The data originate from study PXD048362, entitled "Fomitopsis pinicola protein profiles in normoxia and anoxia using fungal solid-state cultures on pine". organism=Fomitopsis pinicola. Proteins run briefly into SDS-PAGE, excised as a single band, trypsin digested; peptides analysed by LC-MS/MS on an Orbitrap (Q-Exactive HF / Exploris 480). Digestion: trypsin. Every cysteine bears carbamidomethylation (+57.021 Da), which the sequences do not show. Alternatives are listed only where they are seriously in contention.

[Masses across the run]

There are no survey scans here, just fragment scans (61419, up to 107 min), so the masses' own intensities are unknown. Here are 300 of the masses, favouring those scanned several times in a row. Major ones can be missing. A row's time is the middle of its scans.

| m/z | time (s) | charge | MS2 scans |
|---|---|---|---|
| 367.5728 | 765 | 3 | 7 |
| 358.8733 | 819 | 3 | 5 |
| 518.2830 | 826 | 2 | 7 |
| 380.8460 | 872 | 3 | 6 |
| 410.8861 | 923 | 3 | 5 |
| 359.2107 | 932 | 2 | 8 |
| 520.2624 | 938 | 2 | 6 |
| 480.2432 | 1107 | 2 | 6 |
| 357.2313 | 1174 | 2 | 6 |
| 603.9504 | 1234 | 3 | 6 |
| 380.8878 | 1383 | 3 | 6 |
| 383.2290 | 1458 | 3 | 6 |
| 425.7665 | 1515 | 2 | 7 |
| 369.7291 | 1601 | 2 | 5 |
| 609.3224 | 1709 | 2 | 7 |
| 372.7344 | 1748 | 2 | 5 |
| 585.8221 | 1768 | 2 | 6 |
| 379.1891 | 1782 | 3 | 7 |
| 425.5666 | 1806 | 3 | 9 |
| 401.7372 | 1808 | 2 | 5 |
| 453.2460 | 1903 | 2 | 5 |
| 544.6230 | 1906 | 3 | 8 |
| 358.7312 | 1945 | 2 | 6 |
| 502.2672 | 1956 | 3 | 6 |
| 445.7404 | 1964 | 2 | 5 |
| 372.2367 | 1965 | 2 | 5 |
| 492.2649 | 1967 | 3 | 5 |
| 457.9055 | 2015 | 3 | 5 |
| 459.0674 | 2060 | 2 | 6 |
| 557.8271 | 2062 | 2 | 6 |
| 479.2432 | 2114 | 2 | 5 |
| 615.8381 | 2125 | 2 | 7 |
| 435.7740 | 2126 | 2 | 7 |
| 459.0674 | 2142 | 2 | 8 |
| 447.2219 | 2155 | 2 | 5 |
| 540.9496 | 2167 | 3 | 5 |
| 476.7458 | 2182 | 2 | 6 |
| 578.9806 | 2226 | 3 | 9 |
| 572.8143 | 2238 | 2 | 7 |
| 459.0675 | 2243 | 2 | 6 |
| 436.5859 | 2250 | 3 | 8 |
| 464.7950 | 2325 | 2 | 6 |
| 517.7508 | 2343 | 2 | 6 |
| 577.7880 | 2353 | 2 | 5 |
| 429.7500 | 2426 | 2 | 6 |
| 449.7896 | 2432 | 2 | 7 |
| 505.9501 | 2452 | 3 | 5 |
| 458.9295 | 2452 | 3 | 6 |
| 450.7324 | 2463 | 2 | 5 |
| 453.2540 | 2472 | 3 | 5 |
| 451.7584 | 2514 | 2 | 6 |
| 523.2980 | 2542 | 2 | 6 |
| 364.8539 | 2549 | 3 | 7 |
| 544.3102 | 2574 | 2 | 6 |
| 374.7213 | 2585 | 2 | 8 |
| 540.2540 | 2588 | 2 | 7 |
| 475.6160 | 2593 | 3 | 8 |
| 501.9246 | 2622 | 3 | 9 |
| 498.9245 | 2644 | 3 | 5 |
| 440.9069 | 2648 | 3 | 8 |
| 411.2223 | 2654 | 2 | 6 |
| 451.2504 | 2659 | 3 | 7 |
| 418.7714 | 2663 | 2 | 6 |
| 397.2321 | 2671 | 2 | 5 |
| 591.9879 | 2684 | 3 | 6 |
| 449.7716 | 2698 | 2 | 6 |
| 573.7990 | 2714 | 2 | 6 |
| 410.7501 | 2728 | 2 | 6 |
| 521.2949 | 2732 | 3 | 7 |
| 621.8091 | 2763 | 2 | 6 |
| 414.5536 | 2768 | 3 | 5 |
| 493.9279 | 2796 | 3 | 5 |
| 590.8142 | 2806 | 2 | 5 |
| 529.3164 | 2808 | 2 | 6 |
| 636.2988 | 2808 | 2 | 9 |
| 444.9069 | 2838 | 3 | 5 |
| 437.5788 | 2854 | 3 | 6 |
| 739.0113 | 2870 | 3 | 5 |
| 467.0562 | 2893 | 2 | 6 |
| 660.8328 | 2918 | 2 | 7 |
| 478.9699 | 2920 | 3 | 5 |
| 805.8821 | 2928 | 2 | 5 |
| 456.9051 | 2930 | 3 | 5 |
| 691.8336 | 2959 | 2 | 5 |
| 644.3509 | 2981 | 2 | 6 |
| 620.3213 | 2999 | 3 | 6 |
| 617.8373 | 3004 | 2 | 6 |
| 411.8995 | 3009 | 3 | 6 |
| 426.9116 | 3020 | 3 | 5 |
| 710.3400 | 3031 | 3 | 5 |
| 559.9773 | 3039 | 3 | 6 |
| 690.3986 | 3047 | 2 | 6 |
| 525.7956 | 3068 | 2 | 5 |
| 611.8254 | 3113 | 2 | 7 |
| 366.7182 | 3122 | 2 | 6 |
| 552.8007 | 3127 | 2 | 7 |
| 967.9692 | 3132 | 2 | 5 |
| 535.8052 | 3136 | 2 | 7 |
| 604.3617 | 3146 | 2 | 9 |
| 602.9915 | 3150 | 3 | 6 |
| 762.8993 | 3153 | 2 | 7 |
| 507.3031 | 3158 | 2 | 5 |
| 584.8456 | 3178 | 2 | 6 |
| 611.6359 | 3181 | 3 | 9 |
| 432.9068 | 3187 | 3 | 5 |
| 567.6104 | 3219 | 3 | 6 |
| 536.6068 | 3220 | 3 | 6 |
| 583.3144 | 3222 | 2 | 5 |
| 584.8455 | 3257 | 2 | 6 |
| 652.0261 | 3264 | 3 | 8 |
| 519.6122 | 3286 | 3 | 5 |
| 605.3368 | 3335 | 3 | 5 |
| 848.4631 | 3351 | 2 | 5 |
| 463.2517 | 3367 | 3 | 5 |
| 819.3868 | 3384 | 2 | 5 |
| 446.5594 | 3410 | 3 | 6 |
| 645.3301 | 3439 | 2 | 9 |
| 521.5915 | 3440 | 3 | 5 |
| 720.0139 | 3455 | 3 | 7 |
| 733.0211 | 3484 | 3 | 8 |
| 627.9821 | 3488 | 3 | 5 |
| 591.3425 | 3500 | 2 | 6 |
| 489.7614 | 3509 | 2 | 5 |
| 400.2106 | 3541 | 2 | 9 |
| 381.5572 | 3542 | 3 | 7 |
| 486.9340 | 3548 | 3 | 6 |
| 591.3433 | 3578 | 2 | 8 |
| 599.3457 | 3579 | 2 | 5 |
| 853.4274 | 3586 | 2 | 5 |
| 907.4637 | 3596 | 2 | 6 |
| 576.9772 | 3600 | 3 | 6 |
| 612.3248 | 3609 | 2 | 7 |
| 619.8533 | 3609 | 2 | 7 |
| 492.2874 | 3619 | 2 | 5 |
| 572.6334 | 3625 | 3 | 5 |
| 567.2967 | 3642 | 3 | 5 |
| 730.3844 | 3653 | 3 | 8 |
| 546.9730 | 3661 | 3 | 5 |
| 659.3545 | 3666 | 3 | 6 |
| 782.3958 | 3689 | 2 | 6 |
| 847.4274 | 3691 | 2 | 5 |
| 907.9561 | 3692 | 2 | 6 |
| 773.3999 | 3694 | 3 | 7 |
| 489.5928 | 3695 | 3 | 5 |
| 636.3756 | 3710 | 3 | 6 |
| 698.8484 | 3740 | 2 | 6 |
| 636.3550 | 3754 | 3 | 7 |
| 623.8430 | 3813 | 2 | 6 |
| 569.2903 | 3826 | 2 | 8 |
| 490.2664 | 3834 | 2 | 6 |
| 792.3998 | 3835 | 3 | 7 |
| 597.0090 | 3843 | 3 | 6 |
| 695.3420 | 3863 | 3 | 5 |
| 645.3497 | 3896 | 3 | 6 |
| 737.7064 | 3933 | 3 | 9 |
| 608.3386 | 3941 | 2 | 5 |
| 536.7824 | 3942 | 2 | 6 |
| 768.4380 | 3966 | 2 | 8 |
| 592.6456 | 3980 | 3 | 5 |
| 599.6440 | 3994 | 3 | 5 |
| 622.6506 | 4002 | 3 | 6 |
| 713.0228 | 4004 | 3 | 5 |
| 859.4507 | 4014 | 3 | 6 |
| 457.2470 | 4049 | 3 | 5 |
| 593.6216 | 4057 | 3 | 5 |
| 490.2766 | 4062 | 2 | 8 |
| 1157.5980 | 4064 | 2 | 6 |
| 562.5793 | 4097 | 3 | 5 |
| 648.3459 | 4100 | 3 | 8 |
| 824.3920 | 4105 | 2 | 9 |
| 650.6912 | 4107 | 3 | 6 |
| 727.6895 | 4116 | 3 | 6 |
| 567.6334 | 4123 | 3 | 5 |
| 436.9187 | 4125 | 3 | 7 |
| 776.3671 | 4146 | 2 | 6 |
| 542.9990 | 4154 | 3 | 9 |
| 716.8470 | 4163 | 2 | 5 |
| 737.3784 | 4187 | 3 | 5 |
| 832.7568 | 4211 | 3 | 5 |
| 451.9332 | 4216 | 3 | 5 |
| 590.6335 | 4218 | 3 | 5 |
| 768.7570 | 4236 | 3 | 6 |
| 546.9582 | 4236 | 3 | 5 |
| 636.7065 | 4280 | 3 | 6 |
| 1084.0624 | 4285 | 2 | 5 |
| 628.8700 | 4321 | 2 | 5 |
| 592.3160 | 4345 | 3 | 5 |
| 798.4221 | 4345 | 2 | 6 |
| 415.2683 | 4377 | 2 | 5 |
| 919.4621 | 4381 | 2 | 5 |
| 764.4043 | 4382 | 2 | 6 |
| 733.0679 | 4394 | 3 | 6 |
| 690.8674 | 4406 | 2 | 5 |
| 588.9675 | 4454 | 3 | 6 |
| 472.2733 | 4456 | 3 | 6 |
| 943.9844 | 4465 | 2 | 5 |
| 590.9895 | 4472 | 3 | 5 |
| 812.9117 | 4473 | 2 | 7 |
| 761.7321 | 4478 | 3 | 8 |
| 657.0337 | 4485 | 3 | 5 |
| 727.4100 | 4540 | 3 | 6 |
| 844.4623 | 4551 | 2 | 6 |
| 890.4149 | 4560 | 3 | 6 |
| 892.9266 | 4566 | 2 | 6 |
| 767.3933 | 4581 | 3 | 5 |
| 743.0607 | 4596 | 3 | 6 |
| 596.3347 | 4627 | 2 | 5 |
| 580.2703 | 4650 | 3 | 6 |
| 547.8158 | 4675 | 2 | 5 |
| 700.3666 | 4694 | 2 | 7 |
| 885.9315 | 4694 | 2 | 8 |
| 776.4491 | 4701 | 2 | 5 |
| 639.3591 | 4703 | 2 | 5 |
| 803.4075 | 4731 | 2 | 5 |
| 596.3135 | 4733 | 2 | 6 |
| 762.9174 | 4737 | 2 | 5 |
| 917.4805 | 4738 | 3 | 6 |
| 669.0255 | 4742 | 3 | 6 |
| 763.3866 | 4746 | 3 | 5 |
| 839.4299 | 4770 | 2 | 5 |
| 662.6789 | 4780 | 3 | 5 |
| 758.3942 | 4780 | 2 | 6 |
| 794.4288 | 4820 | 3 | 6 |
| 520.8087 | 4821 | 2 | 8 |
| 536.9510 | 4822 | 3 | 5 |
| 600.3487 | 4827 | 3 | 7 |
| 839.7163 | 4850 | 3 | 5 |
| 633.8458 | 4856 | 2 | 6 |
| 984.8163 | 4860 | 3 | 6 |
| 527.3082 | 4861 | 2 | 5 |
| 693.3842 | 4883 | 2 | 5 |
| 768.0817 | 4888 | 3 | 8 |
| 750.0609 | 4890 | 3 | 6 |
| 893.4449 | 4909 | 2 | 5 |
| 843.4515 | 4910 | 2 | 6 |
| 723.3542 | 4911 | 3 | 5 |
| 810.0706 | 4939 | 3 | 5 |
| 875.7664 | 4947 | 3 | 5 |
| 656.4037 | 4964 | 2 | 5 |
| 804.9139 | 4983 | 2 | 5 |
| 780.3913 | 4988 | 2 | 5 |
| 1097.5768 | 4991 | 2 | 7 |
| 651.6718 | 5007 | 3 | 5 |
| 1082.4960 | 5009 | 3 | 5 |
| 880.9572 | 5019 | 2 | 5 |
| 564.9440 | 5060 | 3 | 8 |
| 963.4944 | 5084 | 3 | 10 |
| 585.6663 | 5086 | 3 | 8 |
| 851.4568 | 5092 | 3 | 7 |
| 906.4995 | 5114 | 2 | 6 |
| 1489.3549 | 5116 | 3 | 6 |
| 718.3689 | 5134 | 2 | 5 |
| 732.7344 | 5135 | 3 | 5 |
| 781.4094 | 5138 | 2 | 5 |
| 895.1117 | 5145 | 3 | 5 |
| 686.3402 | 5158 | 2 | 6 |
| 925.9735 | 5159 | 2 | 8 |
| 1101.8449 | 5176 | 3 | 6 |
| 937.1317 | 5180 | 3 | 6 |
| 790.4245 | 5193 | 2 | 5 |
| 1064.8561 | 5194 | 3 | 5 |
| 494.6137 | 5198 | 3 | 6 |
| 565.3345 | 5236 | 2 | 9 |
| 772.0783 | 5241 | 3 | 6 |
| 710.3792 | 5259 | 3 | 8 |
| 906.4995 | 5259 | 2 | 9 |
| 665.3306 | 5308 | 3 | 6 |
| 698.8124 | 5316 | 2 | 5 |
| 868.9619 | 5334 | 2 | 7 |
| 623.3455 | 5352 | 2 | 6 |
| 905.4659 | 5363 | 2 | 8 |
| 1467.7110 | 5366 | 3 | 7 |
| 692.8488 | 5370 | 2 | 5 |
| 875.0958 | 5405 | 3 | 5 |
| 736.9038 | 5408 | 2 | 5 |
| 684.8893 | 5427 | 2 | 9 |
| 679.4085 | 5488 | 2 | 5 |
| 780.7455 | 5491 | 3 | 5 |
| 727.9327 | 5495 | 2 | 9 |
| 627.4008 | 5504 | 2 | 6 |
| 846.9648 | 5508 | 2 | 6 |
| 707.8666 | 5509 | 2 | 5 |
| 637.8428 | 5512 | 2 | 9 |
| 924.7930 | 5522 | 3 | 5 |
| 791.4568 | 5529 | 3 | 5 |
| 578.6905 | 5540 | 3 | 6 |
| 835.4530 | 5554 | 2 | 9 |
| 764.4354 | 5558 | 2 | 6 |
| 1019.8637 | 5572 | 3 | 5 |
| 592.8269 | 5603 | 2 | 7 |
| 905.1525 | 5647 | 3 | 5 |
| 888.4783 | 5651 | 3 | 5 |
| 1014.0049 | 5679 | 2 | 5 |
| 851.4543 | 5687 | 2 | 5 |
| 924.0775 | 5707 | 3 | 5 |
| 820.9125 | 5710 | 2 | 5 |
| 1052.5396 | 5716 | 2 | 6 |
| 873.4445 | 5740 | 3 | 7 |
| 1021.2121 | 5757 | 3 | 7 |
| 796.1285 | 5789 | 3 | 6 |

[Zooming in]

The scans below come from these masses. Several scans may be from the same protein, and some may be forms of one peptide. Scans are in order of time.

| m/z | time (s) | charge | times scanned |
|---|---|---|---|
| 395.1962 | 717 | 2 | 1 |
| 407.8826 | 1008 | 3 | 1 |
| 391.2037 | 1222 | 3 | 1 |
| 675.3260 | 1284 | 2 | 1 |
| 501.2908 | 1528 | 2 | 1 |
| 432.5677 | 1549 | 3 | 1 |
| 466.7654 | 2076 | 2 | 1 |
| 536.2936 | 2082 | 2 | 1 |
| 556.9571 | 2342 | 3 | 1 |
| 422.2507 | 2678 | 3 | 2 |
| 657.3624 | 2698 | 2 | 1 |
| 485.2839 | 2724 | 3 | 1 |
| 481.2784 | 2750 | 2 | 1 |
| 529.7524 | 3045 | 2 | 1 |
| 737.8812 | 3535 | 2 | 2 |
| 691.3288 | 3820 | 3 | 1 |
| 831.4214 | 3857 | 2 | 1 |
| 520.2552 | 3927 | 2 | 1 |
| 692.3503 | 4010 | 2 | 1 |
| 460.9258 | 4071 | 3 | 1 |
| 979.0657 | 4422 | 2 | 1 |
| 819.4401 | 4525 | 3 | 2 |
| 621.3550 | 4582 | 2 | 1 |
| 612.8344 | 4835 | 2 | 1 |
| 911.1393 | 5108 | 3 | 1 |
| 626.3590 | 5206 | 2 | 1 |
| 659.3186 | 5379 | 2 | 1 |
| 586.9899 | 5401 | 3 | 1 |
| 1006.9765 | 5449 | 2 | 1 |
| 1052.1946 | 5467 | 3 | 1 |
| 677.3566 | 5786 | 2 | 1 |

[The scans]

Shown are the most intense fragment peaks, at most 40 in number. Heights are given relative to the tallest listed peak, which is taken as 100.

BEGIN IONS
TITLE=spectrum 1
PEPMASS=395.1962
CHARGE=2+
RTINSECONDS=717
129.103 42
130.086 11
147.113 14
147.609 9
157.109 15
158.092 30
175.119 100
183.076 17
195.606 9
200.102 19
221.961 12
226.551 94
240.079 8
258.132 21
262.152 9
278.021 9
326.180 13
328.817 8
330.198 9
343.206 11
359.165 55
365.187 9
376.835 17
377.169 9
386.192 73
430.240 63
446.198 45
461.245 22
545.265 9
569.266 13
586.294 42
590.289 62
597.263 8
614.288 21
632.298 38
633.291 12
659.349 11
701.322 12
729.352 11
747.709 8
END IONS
Fragment ions: 157.109: y(1)-18, 158.092: y(1)-17, 175.119: y(1), 183.076: b(2)-17, 200.102: b(2), 262.152: y(2), 386.192: precursor-18^2, 461.245: y(4), 590.289: y(5), 597.263: b(6)-18, 701.322: y(6)-17
Assignment: AQEAQSR
Confidence in the match: low
From: Uncharacterized protein (FOMPIDRAFT_1025452, S8DUL2, Fomitopsis schrenkii), if the peptide is right

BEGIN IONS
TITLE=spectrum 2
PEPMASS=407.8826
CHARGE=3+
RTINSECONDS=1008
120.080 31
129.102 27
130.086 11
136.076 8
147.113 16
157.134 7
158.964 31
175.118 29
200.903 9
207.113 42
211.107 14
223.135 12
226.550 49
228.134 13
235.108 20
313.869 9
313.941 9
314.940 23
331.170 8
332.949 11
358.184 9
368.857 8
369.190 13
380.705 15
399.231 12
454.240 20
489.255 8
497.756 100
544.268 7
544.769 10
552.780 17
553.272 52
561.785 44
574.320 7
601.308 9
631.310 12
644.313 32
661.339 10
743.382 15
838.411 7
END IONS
Fragment ions: 120.080: F immonium, 175.118: y(1), 207.113: int. SF-28, 211.107: b(2)-17, 223.135: y(3)^2, 228.134: b(2), 235.108: int. SF, 331.170: y(5)^2, 380.705: y(6)^2, 454.240: y(7)^2, 497.756: y(8)^2, 544.268: b(5)-17, 552.780: y(9)-18^2, 553.272: y(9)-17^2, 561.785: y(9)^2, 631.310: b(6)-17, 644.313: y(5)-17, 661.339: y(5), 743.382: y(6)-17
Assignment: VQSFVSENRR
Confidence in the match: high
From: TPR-like protein (DAEQUDRAFT_432604, A0A165NGL0, Daedalea quercina)

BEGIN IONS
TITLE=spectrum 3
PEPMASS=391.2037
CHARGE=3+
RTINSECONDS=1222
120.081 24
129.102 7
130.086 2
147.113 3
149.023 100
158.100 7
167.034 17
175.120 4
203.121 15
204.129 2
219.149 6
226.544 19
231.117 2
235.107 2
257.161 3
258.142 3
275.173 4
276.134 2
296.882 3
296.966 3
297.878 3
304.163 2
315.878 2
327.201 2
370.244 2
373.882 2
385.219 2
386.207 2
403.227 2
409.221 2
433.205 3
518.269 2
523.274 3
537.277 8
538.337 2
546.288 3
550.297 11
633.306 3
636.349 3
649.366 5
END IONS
Fragment ions: 175.120: y(1), 304.163: y(2), 433.205: y(3), 546.288: y(4)
Assignment: DKDGPILEER
Confidence in the match: fairly high
From: TPR-like protein (DAEQUDRAFT_432604, A0A165NGL0, Daedalea quercina)
Probable second peptide in the scan: AKGIPAITTSSK [z=3] - 147.113: y(1), 257.161: b(3), 370.244: b(4), 523.274: y(5), 538.337: b(6)

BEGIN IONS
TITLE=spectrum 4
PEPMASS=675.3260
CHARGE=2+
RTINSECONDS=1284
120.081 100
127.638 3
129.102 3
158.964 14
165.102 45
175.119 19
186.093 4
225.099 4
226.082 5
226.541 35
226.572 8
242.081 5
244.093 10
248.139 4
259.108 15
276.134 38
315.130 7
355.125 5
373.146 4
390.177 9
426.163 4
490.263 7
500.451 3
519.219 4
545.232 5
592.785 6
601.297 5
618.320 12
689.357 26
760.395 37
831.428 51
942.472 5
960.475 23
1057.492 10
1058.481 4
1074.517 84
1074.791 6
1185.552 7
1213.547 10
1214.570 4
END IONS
Fragment ions: 120.081: F immonium, 175.119: y(1), 226.082: int. NE-18, 244.093: int. NE, 248.139: a(2), 259.108: b(2)-17, 276.134: b(2), 315.130: int. NEA, 373.146: b(3)-17, 390.177: b(3), 490.263: y(4), 519.219: b(4), 592.785: y(11)-18^2, 601.297: y(5)-17, 618.320: y(5), 689.357: y(6), 760.395: y(7), 831.428: y(8), 942.472: y(9)-18, 960.475: y(9), 1057.492: y(10)-17, 1074.517: y(10), 1185.552: y(11)-17
Assignment: FQNEAAAQSVER
Confidence in the match: high
From: TPR-like protein (DAEQUDRAFT_432604, A0A165NGL0, Daedalea quercina)

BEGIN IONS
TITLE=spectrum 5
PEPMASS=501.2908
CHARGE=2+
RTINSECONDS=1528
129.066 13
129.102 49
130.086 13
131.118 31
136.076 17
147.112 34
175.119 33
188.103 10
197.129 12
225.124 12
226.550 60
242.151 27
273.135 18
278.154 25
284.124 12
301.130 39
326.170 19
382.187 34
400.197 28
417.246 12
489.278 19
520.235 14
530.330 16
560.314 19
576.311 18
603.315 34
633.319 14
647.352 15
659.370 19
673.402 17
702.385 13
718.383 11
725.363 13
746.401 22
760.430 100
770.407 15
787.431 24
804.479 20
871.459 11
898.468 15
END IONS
Fragment ions: 175.119: y(1), 225.124: b(2)-17, 242.151: b(2), 489.278: y(4), 560.314: y(5), 673.402: y(6), 760.430: y(7), 871.459: y(8)-17
Assignment: LQSLATNVR
Confidence in the match: high
From: L-aminoadipate-semialdehyde dehydrogenase (FOMPIDRAFT_1166520, S8FG71, Fomitopsis schrenkii)

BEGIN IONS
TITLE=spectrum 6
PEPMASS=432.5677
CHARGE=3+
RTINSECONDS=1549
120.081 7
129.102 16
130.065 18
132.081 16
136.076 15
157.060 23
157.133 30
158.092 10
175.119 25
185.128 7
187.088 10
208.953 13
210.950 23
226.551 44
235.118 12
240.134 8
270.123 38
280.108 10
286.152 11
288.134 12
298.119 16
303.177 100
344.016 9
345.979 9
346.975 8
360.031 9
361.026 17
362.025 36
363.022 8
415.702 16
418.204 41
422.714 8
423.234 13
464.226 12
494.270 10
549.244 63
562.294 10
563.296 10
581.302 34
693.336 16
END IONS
Fragment ions: 157.133: a(2), 158.092: y(1)-17, 175.119: y(1), 185.128: b(2), 415.702: y(7)^2, 464.226: y(8)^2, 562.294: y(5), 693.336: y(6)
Assignment: ALLAPHMAQTSR
Confidence in the match: high
From: L-aminoadipate-semialdehyde dehydrogenase (FOMPIDRAFT_1166520, S8FG71, Fomitopsis schrenkii)

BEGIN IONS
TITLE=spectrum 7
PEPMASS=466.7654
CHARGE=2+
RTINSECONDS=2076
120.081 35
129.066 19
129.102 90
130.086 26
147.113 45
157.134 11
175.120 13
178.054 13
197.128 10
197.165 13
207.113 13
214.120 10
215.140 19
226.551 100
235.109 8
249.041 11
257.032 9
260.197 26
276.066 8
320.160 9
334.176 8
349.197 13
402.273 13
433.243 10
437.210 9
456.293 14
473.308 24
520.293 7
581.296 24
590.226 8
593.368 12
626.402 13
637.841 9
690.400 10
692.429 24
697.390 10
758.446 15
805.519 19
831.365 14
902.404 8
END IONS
Fragment ions: none
Assignment: no confident match

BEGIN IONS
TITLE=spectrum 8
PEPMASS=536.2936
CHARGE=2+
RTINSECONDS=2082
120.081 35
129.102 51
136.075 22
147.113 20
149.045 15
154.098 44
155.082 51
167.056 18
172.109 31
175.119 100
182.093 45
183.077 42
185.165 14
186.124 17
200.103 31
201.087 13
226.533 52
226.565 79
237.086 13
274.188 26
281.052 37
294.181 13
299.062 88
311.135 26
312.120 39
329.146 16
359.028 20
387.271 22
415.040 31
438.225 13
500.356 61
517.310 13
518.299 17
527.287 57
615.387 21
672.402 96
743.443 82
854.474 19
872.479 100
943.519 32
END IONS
Fragment ions: 172.109: a(2), 175.119: y(1), 182.093: b(2)-18, 183.077: b(2)-17, 200.103: b(2), 201.087: int. AE, 274.188: y(2), 311.135: b(3)-18, 312.120: b(3)-17, 329.146: b(3), 387.271: y(3), 500.356: y(4), 527.287: precursor-18^2, 615.387: y(5), 672.402: y(6), 743.443: y(7), 854.474: y(8)-18, 872.479: y(8), 943.519: y(9)
Assignment: QAEAGDLIVR
Confidence in the match: high
From: Ubiquitin carboxyl-terminal hydrolase (FOMPIDRAFT_1038210, S8DYQ9, Fomitopsis schrenkii)

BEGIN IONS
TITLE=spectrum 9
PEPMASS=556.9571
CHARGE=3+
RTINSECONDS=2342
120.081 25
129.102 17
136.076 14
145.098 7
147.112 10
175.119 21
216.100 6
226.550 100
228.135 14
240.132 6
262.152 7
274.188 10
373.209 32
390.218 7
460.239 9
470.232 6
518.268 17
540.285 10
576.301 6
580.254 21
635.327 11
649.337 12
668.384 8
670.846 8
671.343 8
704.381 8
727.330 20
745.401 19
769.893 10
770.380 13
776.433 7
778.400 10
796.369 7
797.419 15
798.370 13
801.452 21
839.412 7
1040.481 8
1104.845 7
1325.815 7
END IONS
Fragment ions: 175.119: y(1), 228.135: b(2), 540.285: y(4), 635.327: y(10)^2, 668.384: y(5), 670.846: y(11)^2, 671.343: y(11)^2 13C, 778.400: y(13)^2, 797.419: y(6)
Assignment: INTATEEIEKDLHR
Confidence in the match: high
From: Rab-GAP TBC domain-containing protein (FOMPIDRAFT_1023536, S8FRZ0, Fomitopsis schrenkii)

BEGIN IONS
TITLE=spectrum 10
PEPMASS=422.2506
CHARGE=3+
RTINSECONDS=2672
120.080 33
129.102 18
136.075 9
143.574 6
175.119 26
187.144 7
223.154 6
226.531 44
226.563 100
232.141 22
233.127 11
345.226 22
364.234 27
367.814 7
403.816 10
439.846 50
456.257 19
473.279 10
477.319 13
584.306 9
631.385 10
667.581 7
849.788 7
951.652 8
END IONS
Fragment ions: 175.119: y(1), 232.141: y(2), 345.226: y(3), 364.234: b(3), 456.257: y(4)-17, 473.279: y(4), 477.319: b(4)
Assignment: LLHIVTDQIGR
Confidence in the match: high
From: Rab-GAP TBC domain-containing protein (FOMPIDRAFT_1023536, S8FRZ0, Fomitopsis schrenkii)

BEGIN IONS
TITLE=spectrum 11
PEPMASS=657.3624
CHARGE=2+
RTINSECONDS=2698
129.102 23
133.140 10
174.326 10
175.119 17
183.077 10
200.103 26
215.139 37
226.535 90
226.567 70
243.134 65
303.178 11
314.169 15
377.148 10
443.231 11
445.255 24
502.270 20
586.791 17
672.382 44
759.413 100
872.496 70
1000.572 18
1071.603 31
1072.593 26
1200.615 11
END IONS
Fragment ions: 175.119: y(1), 200.103: int. AQ, 215.139: a(2), 243.134: b(2), 303.178: y(3), 314.169: b(3), 502.270: y(5), 672.382: y(7), 759.413: y(8), 872.496: y(9), 1000.572: y(10), 1071.603: y(11), 1200.615: y(12)
Assignment: LEAQISGLQAAGR
Confidence in the match: high
From: Ubiquitin carboxyl-terminal hydrolase (FOMPIDRAFT_1038210, S8DYQ9, Fomitopsis schrenkii)

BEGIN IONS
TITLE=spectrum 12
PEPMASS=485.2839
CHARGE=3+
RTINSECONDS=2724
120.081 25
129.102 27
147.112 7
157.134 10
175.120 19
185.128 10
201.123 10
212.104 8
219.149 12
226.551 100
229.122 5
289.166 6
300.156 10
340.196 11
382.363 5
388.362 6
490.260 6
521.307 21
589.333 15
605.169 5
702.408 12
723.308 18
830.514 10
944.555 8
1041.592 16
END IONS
Fragment ions: 157.134: a(2), 175.120: y(1), 185.128: b(2), 300.156: b(3), 340.196: int. PNK, 490.260: y(4), 521.307: y(9)^2, 589.333: y(5), 702.408: y(6), 830.514: y(7), 944.555: y(8), 1041.592: y(9)
Assignment: IADLPNKLVVSER
Confidence in the match: high
From: Branched-chain-amino-acid aminotransferase (FOMPIDRAFT_1021896, S8ELH6, Fomitopsis schrenkii)

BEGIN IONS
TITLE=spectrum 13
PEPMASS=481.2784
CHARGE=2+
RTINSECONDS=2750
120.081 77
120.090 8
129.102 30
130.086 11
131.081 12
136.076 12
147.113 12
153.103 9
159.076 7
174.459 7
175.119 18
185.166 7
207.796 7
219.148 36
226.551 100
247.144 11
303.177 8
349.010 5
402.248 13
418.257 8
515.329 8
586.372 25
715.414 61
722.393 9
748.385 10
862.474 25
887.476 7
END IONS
Fragment ions: 120.081: F immonium, 175.119: y(1), 219.148: a(2), 247.144: b(2), 303.177: y(2), 402.248: y(3), 515.329: y(4), 586.372: y(5), 715.414: y(6), 862.474: y(7)
Assignment: VFEALVQR
Confidence in the match: high
From: Rab-GAP TBC domain-containing protein (FOMPIDRAFT_1023536, S8FRZ0, Fomitopsis schrenkii)

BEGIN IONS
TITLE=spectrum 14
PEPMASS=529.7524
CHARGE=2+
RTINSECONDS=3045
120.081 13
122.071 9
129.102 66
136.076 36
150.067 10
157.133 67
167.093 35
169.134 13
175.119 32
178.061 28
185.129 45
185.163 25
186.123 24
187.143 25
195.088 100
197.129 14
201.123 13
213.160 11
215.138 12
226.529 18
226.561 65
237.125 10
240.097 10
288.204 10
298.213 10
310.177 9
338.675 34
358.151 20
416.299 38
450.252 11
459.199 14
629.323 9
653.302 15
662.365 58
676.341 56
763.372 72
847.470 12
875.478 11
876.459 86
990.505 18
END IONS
Fragment ions: none
Assignment: no peptide assigned

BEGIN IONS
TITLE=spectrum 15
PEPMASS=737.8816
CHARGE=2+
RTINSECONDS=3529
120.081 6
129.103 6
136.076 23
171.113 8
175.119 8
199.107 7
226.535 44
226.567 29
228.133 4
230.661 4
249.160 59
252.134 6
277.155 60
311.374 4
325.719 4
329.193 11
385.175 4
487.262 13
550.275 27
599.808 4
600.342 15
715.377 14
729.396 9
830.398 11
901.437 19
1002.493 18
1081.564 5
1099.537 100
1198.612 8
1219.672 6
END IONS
Fragment ions: 136.076: Y immonium, 171.113: int. IG, 175.119: y(1), 199.107: int. PT, 249.160: a(2), 277.155: b(2), 329.193: y(3), 385.175: int. PTAD, 487.262: y(5), 550.275: y(11)^2, 599.808: y(12)^2, 600.342: y(6), 715.377: y(7), 830.398: y(8), 901.437: y(9), 1002.493: y(10), 1099.537: y(11), 1198.612: y(12)
Assignment: LYVPTADDIGTPGR
Confidence in the match: high
From: L-aminoadipate-semialdehyde dehydrogenase (FOMPIDRAFT_1166520, S8FG71, Fomitopsis schrenkii)

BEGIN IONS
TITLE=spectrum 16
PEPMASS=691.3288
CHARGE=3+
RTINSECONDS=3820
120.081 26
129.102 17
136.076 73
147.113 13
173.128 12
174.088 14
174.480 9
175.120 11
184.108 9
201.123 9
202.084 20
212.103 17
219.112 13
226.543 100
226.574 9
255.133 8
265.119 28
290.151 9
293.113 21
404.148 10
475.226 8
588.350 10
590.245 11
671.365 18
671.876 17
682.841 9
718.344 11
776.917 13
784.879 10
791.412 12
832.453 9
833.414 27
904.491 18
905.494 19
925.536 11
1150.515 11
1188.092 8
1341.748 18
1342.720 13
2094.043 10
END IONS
Fragment ions: 120.081: F immonium, 136.076: Y immonium, 175.120: y(1), 265.119: a(2), 293.113: b(2), 475.226: y(4), 590.245: y(5), 682.841: y(11)^2, 718.344: y(6), 784.879: y(13)^2, 833.414: y(14)^2
Assignment: YENPGFYEQILKDNEGR
Confidence in the match: high
From: Rab-GAP TBC domain-containing protein (FOMPIDRAFT_1023536, S8FRZ0, Fomitopsis schrenkii)

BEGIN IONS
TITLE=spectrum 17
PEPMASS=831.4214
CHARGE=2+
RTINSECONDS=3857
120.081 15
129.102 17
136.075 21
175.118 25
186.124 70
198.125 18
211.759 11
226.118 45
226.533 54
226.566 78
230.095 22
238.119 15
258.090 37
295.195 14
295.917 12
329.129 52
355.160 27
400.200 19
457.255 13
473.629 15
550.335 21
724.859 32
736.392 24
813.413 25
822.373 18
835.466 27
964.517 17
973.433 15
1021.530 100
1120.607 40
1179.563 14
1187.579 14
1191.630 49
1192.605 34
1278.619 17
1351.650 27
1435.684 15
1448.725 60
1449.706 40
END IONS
Fragment ions: 136.075: Y immonium, 175.118: y(1), 186.124: a(2), 230.095: int. PC-28, 258.090: int. PC, 329.129: int. PCA, 550.335: y(4), 724.859: y(13)^2, 736.392: y(6), 835.466: y(7), 964.517: y(8), 1021.530: y(9), 1120.607: y(10), 1191.630: y(11), 1351.650: y(12), 1448.725: y(13)
Assignment: NVPCAVGEVGEIYVR
Confidence in the match: high
From: L-aminoadipate-semialdehyde dehydrogenase (FOMPIDRAFT_1166520, S8FG71, Fomitopsis schrenkii)

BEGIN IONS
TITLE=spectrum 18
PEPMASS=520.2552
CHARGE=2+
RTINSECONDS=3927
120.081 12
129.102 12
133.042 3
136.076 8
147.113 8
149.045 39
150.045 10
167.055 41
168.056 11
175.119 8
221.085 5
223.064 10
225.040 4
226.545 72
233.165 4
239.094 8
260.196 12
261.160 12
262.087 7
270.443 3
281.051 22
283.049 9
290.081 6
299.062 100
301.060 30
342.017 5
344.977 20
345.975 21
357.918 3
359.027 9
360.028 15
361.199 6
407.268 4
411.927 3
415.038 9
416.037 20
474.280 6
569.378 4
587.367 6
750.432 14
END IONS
Fragment ions: 133.042: a(1), 136.076: Y immonium, 175.119: y(1), 262.087: a(2), 290.081: b(2), 361.199: y(2), 474.280: y(3), 587.367: y(4), 750.432: y(5)
Assignment: CEYLIWR
Confidence in the match: low
Not ruled out: CEYLLWR (low)
I/L variants: identical fragment masses.
From: L-aminoadipate-semialdehyde dehydrogenase (FOMPIDRAFT_1166520, S8FG71, Fomitopsis schrenkii)

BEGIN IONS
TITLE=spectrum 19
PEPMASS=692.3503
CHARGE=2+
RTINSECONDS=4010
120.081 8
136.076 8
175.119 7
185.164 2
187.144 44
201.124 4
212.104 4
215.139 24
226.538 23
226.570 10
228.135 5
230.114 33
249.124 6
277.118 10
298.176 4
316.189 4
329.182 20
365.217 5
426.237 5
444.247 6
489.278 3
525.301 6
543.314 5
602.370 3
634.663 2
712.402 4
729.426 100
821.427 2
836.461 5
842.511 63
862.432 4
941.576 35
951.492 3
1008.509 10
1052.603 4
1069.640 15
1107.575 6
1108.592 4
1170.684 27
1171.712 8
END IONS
Fragment ions: 120.081: F immonium, 136.076: Y immonium, 175.119: y(1), 249.124: a(2), 277.118: b(2), 489.278: y(5), 602.370: y(6), 836.461: y(8), 951.492: y(9), 1008.509: y(10), 1107.575: y(11)
Assignment: FEVGDAYLGAVSR
Confidence in the match: fairly high
From: Rab-GAP TBC domain-containing protein (FOMPIDRAFT_1023536, S8FRZ0, Fomitopsis schrenkii)

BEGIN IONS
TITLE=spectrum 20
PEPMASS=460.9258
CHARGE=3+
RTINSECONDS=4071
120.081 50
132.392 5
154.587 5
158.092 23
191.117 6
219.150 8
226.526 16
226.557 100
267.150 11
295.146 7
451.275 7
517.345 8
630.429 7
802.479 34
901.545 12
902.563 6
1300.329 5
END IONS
Fragment ions: 120.081: F immonium, 158.092: a(2), 267.150: int. FF-28, 295.146: int. FF, 451.275: y(8)^2, 517.345: y(4), 630.429: y(5), 802.479: y(7), 901.545: y(8)
Assignment: NAFFVGDILTKR
Confidence in the match: fairly high
From: L-aminoadipate-semialdehyde dehydrogenase (FOMPIDRAFT_1166520, S8FG71, Fomitopsis schrenkii)

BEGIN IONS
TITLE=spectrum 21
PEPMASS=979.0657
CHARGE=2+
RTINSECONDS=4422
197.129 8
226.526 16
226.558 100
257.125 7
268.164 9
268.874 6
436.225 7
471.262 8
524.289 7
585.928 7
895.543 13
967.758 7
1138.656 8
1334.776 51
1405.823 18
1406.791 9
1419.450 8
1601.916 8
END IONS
Fragment ions: 257.125: int. AAN, 268.164: int. PVA, 436.225: b(5)-17, 471.262: y(4), 895.543: y(8), 1138.656: y(11), 1334.776: y(13), 1405.823: y(14), 1601.916: y(16)
Assignment: VAANPVAPVGSVPLLTPAQR
Confidence in the match: fairly high
From: L-aminoadipate-semialdehyde dehydrogenase (FOMPIDRAFT_1166520, S8FG71, Fomitopsis schrenkii)

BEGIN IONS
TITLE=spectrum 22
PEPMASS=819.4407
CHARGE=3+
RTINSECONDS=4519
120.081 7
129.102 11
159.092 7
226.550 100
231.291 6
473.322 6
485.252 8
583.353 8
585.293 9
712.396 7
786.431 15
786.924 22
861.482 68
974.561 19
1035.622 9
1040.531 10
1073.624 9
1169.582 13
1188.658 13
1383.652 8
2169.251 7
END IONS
Fragment ions: 485.252: b(8)^2, 583.353: b(5), 585.293: b(10)^2, 712.396: b(6), 861.482: y(7), 974.561: y(8), 1040.531: b(9), 1073.624: y(9), 1169.582: b(10), 1188.658: y(10), 1383.652: b(12)
Assignment: KVQQVEQEAEVDVLPYEAIIR
Confidence in the match: fairly high
From: a variant or close relative of L-aminoadipate-semialdehyde dehydrogenase (FOMPIDRAFT_1166520, S8FG71, Fomitopsis schrenkii)

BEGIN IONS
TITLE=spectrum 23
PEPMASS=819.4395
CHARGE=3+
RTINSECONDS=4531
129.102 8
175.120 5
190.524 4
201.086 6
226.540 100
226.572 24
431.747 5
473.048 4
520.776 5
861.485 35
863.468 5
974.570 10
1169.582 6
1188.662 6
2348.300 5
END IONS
Same precursor as scan 22 and at about the same time. Shared peaks include that scan's b(10), y(7), y(8) and y(10).
Fragment ions: 175.120: y(1), 520.776: b(9)^2, 861.485: y(7), 974.570: y(8), 1169.582: b(10), 1188.662: y(10)
Assignment: KVQQVEQEAEVDVLPYEAIIR
Confidence in the match: fairly high
From: a variant or close relative of L-aminoadipate-semialdehyde dehydrogenase (FOMPIDRAFT_1166520, S8FG71, Fomitopsis schrenkii)

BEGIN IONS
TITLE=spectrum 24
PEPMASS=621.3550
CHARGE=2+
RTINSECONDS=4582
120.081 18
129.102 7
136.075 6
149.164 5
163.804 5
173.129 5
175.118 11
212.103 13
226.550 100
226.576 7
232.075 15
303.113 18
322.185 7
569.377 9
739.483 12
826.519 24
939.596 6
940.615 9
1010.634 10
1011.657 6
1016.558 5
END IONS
Fragment ions: 175.118: y(1), 232.075: b(2), 303.113: b(3), 569.377: y(5), 739.483: y(7), 826.519: y(8), 939.596: y(9), 1010.634: y(10)
Assignment: ACALSGLAPLLR
Confidence in the match: high
From: non-specific serine/threonine protein kinase (DAEQUDRAFT_710280, A0A165QFU1, Daedalea quercina)

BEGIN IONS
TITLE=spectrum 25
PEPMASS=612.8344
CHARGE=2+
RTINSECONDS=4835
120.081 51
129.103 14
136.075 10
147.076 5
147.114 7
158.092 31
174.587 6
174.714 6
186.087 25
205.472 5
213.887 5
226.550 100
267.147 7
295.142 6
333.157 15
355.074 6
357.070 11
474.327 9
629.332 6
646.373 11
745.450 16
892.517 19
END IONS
Against scan 20, this peptide measures about 156.10 Da lighter. Moved by the same mass: scan 20's y(5) to 474.327 (y(4) here), y(7) to 646.373 (y(6) here), y(8) to 745.450 (y(7) here).
Fragment ions: 120.081: F immonium, 129.103: y(1)-18, 147.114: y(1), 158.092: a(2), 186.087: b(2), 333.157: b(3), 474.327: y(4), 646.373: y(6), 745.450: y(7), 892.517: y(8)
Assignment: NAFFVGDILTK
Confidence in the match: high
From: L-aminoadipate-semialdehyde dehydrogenase (FOMPIDRAFT_1166520, S8FG71, Fomitopsis schrenkii)

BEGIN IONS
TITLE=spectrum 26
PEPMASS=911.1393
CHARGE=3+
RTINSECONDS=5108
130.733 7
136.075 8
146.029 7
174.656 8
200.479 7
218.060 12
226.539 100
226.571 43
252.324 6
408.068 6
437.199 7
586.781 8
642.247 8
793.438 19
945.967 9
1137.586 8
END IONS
Fragment ions: 218.060: b(2), 793.438: y(7), 945.967: y(17)^2, 1137.586: y(10)
Assignment: GCIQLGLVPDINNTVNMVPVDHVAR
Confidence in the match: low
From: L-aminoadipate-semialdehyde dehydrogenase (FOMPIDRAFT_1166520, S8FG71, Fomitopsis schrenkii), if the peptide is right

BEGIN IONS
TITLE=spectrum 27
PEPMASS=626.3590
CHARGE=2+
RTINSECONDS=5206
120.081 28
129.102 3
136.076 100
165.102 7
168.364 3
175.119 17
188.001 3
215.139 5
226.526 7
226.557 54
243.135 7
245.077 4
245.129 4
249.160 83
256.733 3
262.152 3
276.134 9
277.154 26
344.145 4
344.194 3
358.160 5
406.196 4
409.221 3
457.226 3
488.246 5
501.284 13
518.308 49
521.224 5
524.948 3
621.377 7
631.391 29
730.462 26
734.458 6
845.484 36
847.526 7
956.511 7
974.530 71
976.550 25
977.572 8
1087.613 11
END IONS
Fragment ions: 120.081: F immonium, 175.119: y(1), 276.134: b(2), 409.221: y(3), 621.377: y(5), 734.458: y(6), 1087.613: y(9)-17
Assignment: FQELLLVSFR
Confidence in the match: fairly high
From: Rab-GAP TBC domain-containing protein (FOMPIDRAFT_1023536, S8FRZ0, Fomitopsis schrenkii)
Probable second peptide in the scan: YLEDVLPFVR [z=2] - 277.154: b(2), 406.196: b(3), 518.308: y(4), 521.224: b(4), 631.391: y(5), 730.462: y(6), 845.484: y(7), 974.530: y(8)

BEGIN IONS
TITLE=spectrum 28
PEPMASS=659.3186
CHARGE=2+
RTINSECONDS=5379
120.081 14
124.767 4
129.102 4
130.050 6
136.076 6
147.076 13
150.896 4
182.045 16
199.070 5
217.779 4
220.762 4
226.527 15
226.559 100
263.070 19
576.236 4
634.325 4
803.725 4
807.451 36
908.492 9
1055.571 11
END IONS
Fragment ions: 120.081: F immonium, 199.070: b(2)-64, 263.070: b(2), 807.451: y(7), 908.492: y(8), 1055.571: y(9)
Assignment: DM[+15.9949]FTPLFFGAR
Confidence in the match: fairly high
From: L-aminoadipate-semialdehyde dehydrogenase (FOMPIDRAFT_1166520, S8FG71, Fomitopsis schrenkii)

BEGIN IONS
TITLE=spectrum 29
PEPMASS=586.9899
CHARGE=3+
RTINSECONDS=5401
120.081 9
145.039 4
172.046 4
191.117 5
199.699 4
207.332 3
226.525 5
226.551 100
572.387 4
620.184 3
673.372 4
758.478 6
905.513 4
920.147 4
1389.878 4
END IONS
Fragment ions: 120.081: F immonium, 572.387: y(5), 673.372: y(11)^2, 758.478: y(6)
Assignment: ISVNPDDLFWAVVRK
Confidence in the match: low
From: L-aminoadipate-semialdehyde dehydrogenase (FOMPIDRAFT_1166520, S8FG71, Fomitopsis schrenkii), if the peptide is right

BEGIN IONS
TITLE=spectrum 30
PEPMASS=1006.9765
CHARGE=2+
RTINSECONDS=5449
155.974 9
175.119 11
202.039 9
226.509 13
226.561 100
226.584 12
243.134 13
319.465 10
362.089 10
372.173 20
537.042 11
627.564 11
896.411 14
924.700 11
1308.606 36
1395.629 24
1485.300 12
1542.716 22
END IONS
Fragment ions: 175.119: y(1), 243.134: b(2), 372.173: b(3), 896.411: y(8), 1308.606: y(12), 1395.629: y(13), 1542.716: y(14)
Assignment: ELEVFSPLSDGDFTVSDR
Confidence in the match: fairly high
From: BTB domain-containing protein (FOMPIDRAFT_42885, S8EQN8, Fomitopsis schrenkii)

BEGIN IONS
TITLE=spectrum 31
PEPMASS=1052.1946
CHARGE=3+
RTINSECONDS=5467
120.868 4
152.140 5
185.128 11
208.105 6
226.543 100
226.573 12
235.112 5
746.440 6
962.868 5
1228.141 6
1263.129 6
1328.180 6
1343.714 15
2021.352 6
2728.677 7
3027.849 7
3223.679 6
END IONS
Fragment ions: 185.128: b(2), 1328.180: y(25)^2, 1343.714: y(13)
Assignment: LAEWMADNEVTVTHLTPAMGQLLSAQATR
Confidence in the match: low
From: L-aminoadipate-semialdehyde dehydrogenase (FOMPIDRAFT_1166520, S8FG71, Fomitopsis schrenkii), if the peptide is right

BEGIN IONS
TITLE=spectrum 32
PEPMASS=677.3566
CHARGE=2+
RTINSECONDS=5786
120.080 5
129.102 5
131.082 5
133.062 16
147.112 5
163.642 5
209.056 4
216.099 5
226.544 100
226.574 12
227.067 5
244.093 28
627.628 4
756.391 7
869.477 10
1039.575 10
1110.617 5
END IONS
Fragment ions: 120.080: F immonium, 129.102: y(1)-18, 147.112: y(1), 216.099: a(2), 227.067: b(2)-17, 244.093: b(2), 756.391: y(6), 869.477: y(7), 1039.575: y(9), 1110.617: y(10)
Assignment: DQAGLIYDALFK
Confidence in the match: fairly high
From: Rab-GAP TBC domain-containing protein (FOMPIDRAFT_1023536, S8FRZ0, Fomitopsis schrenkii)

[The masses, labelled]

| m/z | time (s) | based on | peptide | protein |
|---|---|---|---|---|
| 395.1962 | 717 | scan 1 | AQEAQSR (uncertain) | Uncharacterized protein (S8DUL2), if the peptide is right |
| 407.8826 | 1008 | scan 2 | VQSFVSENRR | TPR-like protein (A0A165NGL0) |
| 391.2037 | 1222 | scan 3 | DKDGPILEER | TPR-like protein (A0A165NGL0) |
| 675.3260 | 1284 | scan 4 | FQNEAAAQSVER | TPR-like protein (A0A165NGL0) |
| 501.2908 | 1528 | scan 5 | LQSLATNVR | L-aminoadipate-semialdehyde dehydrogenase (S8FG71) |
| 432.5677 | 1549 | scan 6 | ALLAPHMAQTSR | L-aminoadipate-semialdehyde dehydrogenase (S8FG71) |
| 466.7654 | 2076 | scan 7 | no label | - |
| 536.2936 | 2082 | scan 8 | QAEAGDLIVR | Ubiquitin carboxyl-terminal hydrolase (S8DYQ9) |
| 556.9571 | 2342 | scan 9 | INTATEEIEKDLHR | Rab-GAP TBC domain-containing protein (S8FRZ0) |
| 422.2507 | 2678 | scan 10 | LLHIVTDQIGR | Rab-GAP TBC domain-containing protein (S8FRZ0) |
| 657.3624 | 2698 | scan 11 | LEAQISGLQAAGR | Ubiquitin carboxyl-terminal hydrolase (S8DYQ9) |
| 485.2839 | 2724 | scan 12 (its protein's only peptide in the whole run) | IADLPNKLVVSER | Branched-chain-amino-acid aminotransferase (S8ELH6) (rests on one peptide) |
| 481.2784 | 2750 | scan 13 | VFEALVQR | Rab-GAP TBC domain-containing protein (S8FRZ0) |
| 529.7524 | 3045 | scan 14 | no label | - |
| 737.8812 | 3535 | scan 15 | LYVPTADDIGTPGR | L-aminoadipate-semialdehyde dehydrogenase (S8FG71) |
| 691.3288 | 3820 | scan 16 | YENPGFYEQILKDNEGR | Rab-GAP TBC domain-containing protein (S8FRZ0) |
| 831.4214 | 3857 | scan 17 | NVPCAVGEVGEIYVR | L-aminoadipate-semialdehyde dehydrogenase (S8FG71) |
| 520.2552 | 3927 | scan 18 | CEYLIWR (I or L uncertain) | L-aminoadipate-semialdehyde dehydrogenase (S8FG71) |
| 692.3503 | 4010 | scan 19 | FEVGDAYLGAVSR | Rab-GAP TBC domain-containing protein (S8FRZ0) |
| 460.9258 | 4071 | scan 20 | NAFFVGDILTKR | L-aminoadipate-semialdehyde dehydrogenase (S8FG71) |
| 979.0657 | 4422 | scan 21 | VAANPVAPVGSVPLLTPAQR | L-aminoadipate-semialdehyde dehydrogenase (S8FG71) |
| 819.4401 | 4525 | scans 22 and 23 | KVQQVEQEAEVDVLPYEAIIR | a variant or close relative of L-aminoadipate-semialdehyde dehydrogenase (S8FG71) |
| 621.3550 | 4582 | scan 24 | ACALSGLAPLLR | non-specific serine/threonine protein kinase (A0A165QFU1) |
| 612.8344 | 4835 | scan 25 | NAFFVGDILTK | L-aminoadipate-semialdehyde dehydrogenase (S8FG71) |
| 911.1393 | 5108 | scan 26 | GCIQLGLVPDINNTVNMVPVDHVAR (uncertain) | L-aminoadipate-semialdehyde dehydrogenase (S8FG71), if the peptide is right |
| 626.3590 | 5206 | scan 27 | FQELLLVSFR | Rab-GAP TBC domain-containing protein (S8FRZ0) |
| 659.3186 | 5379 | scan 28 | DM[+15.9949]FTPLFFGAR | L-aminoadipate-semialdehyde dehydrogenase (S8FG71) |
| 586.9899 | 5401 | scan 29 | ISVNPDDLFWAVVRK (uncertain) | L-aminoadipate-semialdehyde dehydrogenase (S8FG71), if the peptide is right |
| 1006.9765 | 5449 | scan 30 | ELEVFSPLSDGDFTVSDR | BTB domain-containing protein (S8EQN8) |
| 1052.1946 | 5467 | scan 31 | LAEWMADNEVTVTHLTPAMGQLLSAQATR (uncertain) | L-aminoadipate-semialdehyde dehydrogenase (S8FG71), if the peptide is right |
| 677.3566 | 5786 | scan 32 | DQAGLIYDALFK | Rab-GAP TBC domain-containing protein (S8FRZ0) |

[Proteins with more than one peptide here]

- Scans 2, 3 and 4: 3 peptides of TPR-like protein (DAEQUDRAFT_432604, A0A165NGL0, Daedalea quercina). These scans cover residues 14-23, 77-86 and 220-231 of its 257 residues.
- Scans 5, 6, 15, 17, 18, 20, 21, 22, 23, 25 and 28: 10 peptides of L-aminoadipate-semialdehyde dehydrogenase (FOMPIDRAFT_1166520, S8FG71, Fomitopsis schrenkii) or of its close relatives. Scans 26, 29 and 31 may belong here too.
- Scans 8 and 11: 2 peptides of Ubiquitin carboxyl-terminal hydrolase (FOMPIDRAFT_1038210, S8DYQ9, Fomitopsis schrenkii). These scans cover residues 232-254 of its 322 residues.
- Scans 9, 10, 13, 16, 19, 27 and 32: 7 peptides of Rab-GAP TBC domain-containing protein (FOMPIDRAFT_1023536, S8FRZ0, Fomitopsis schrenkii). These scans cover residues 257-287, 369-376, 482-491, 537-548, 689-701 and 797-807 of its 965 residues.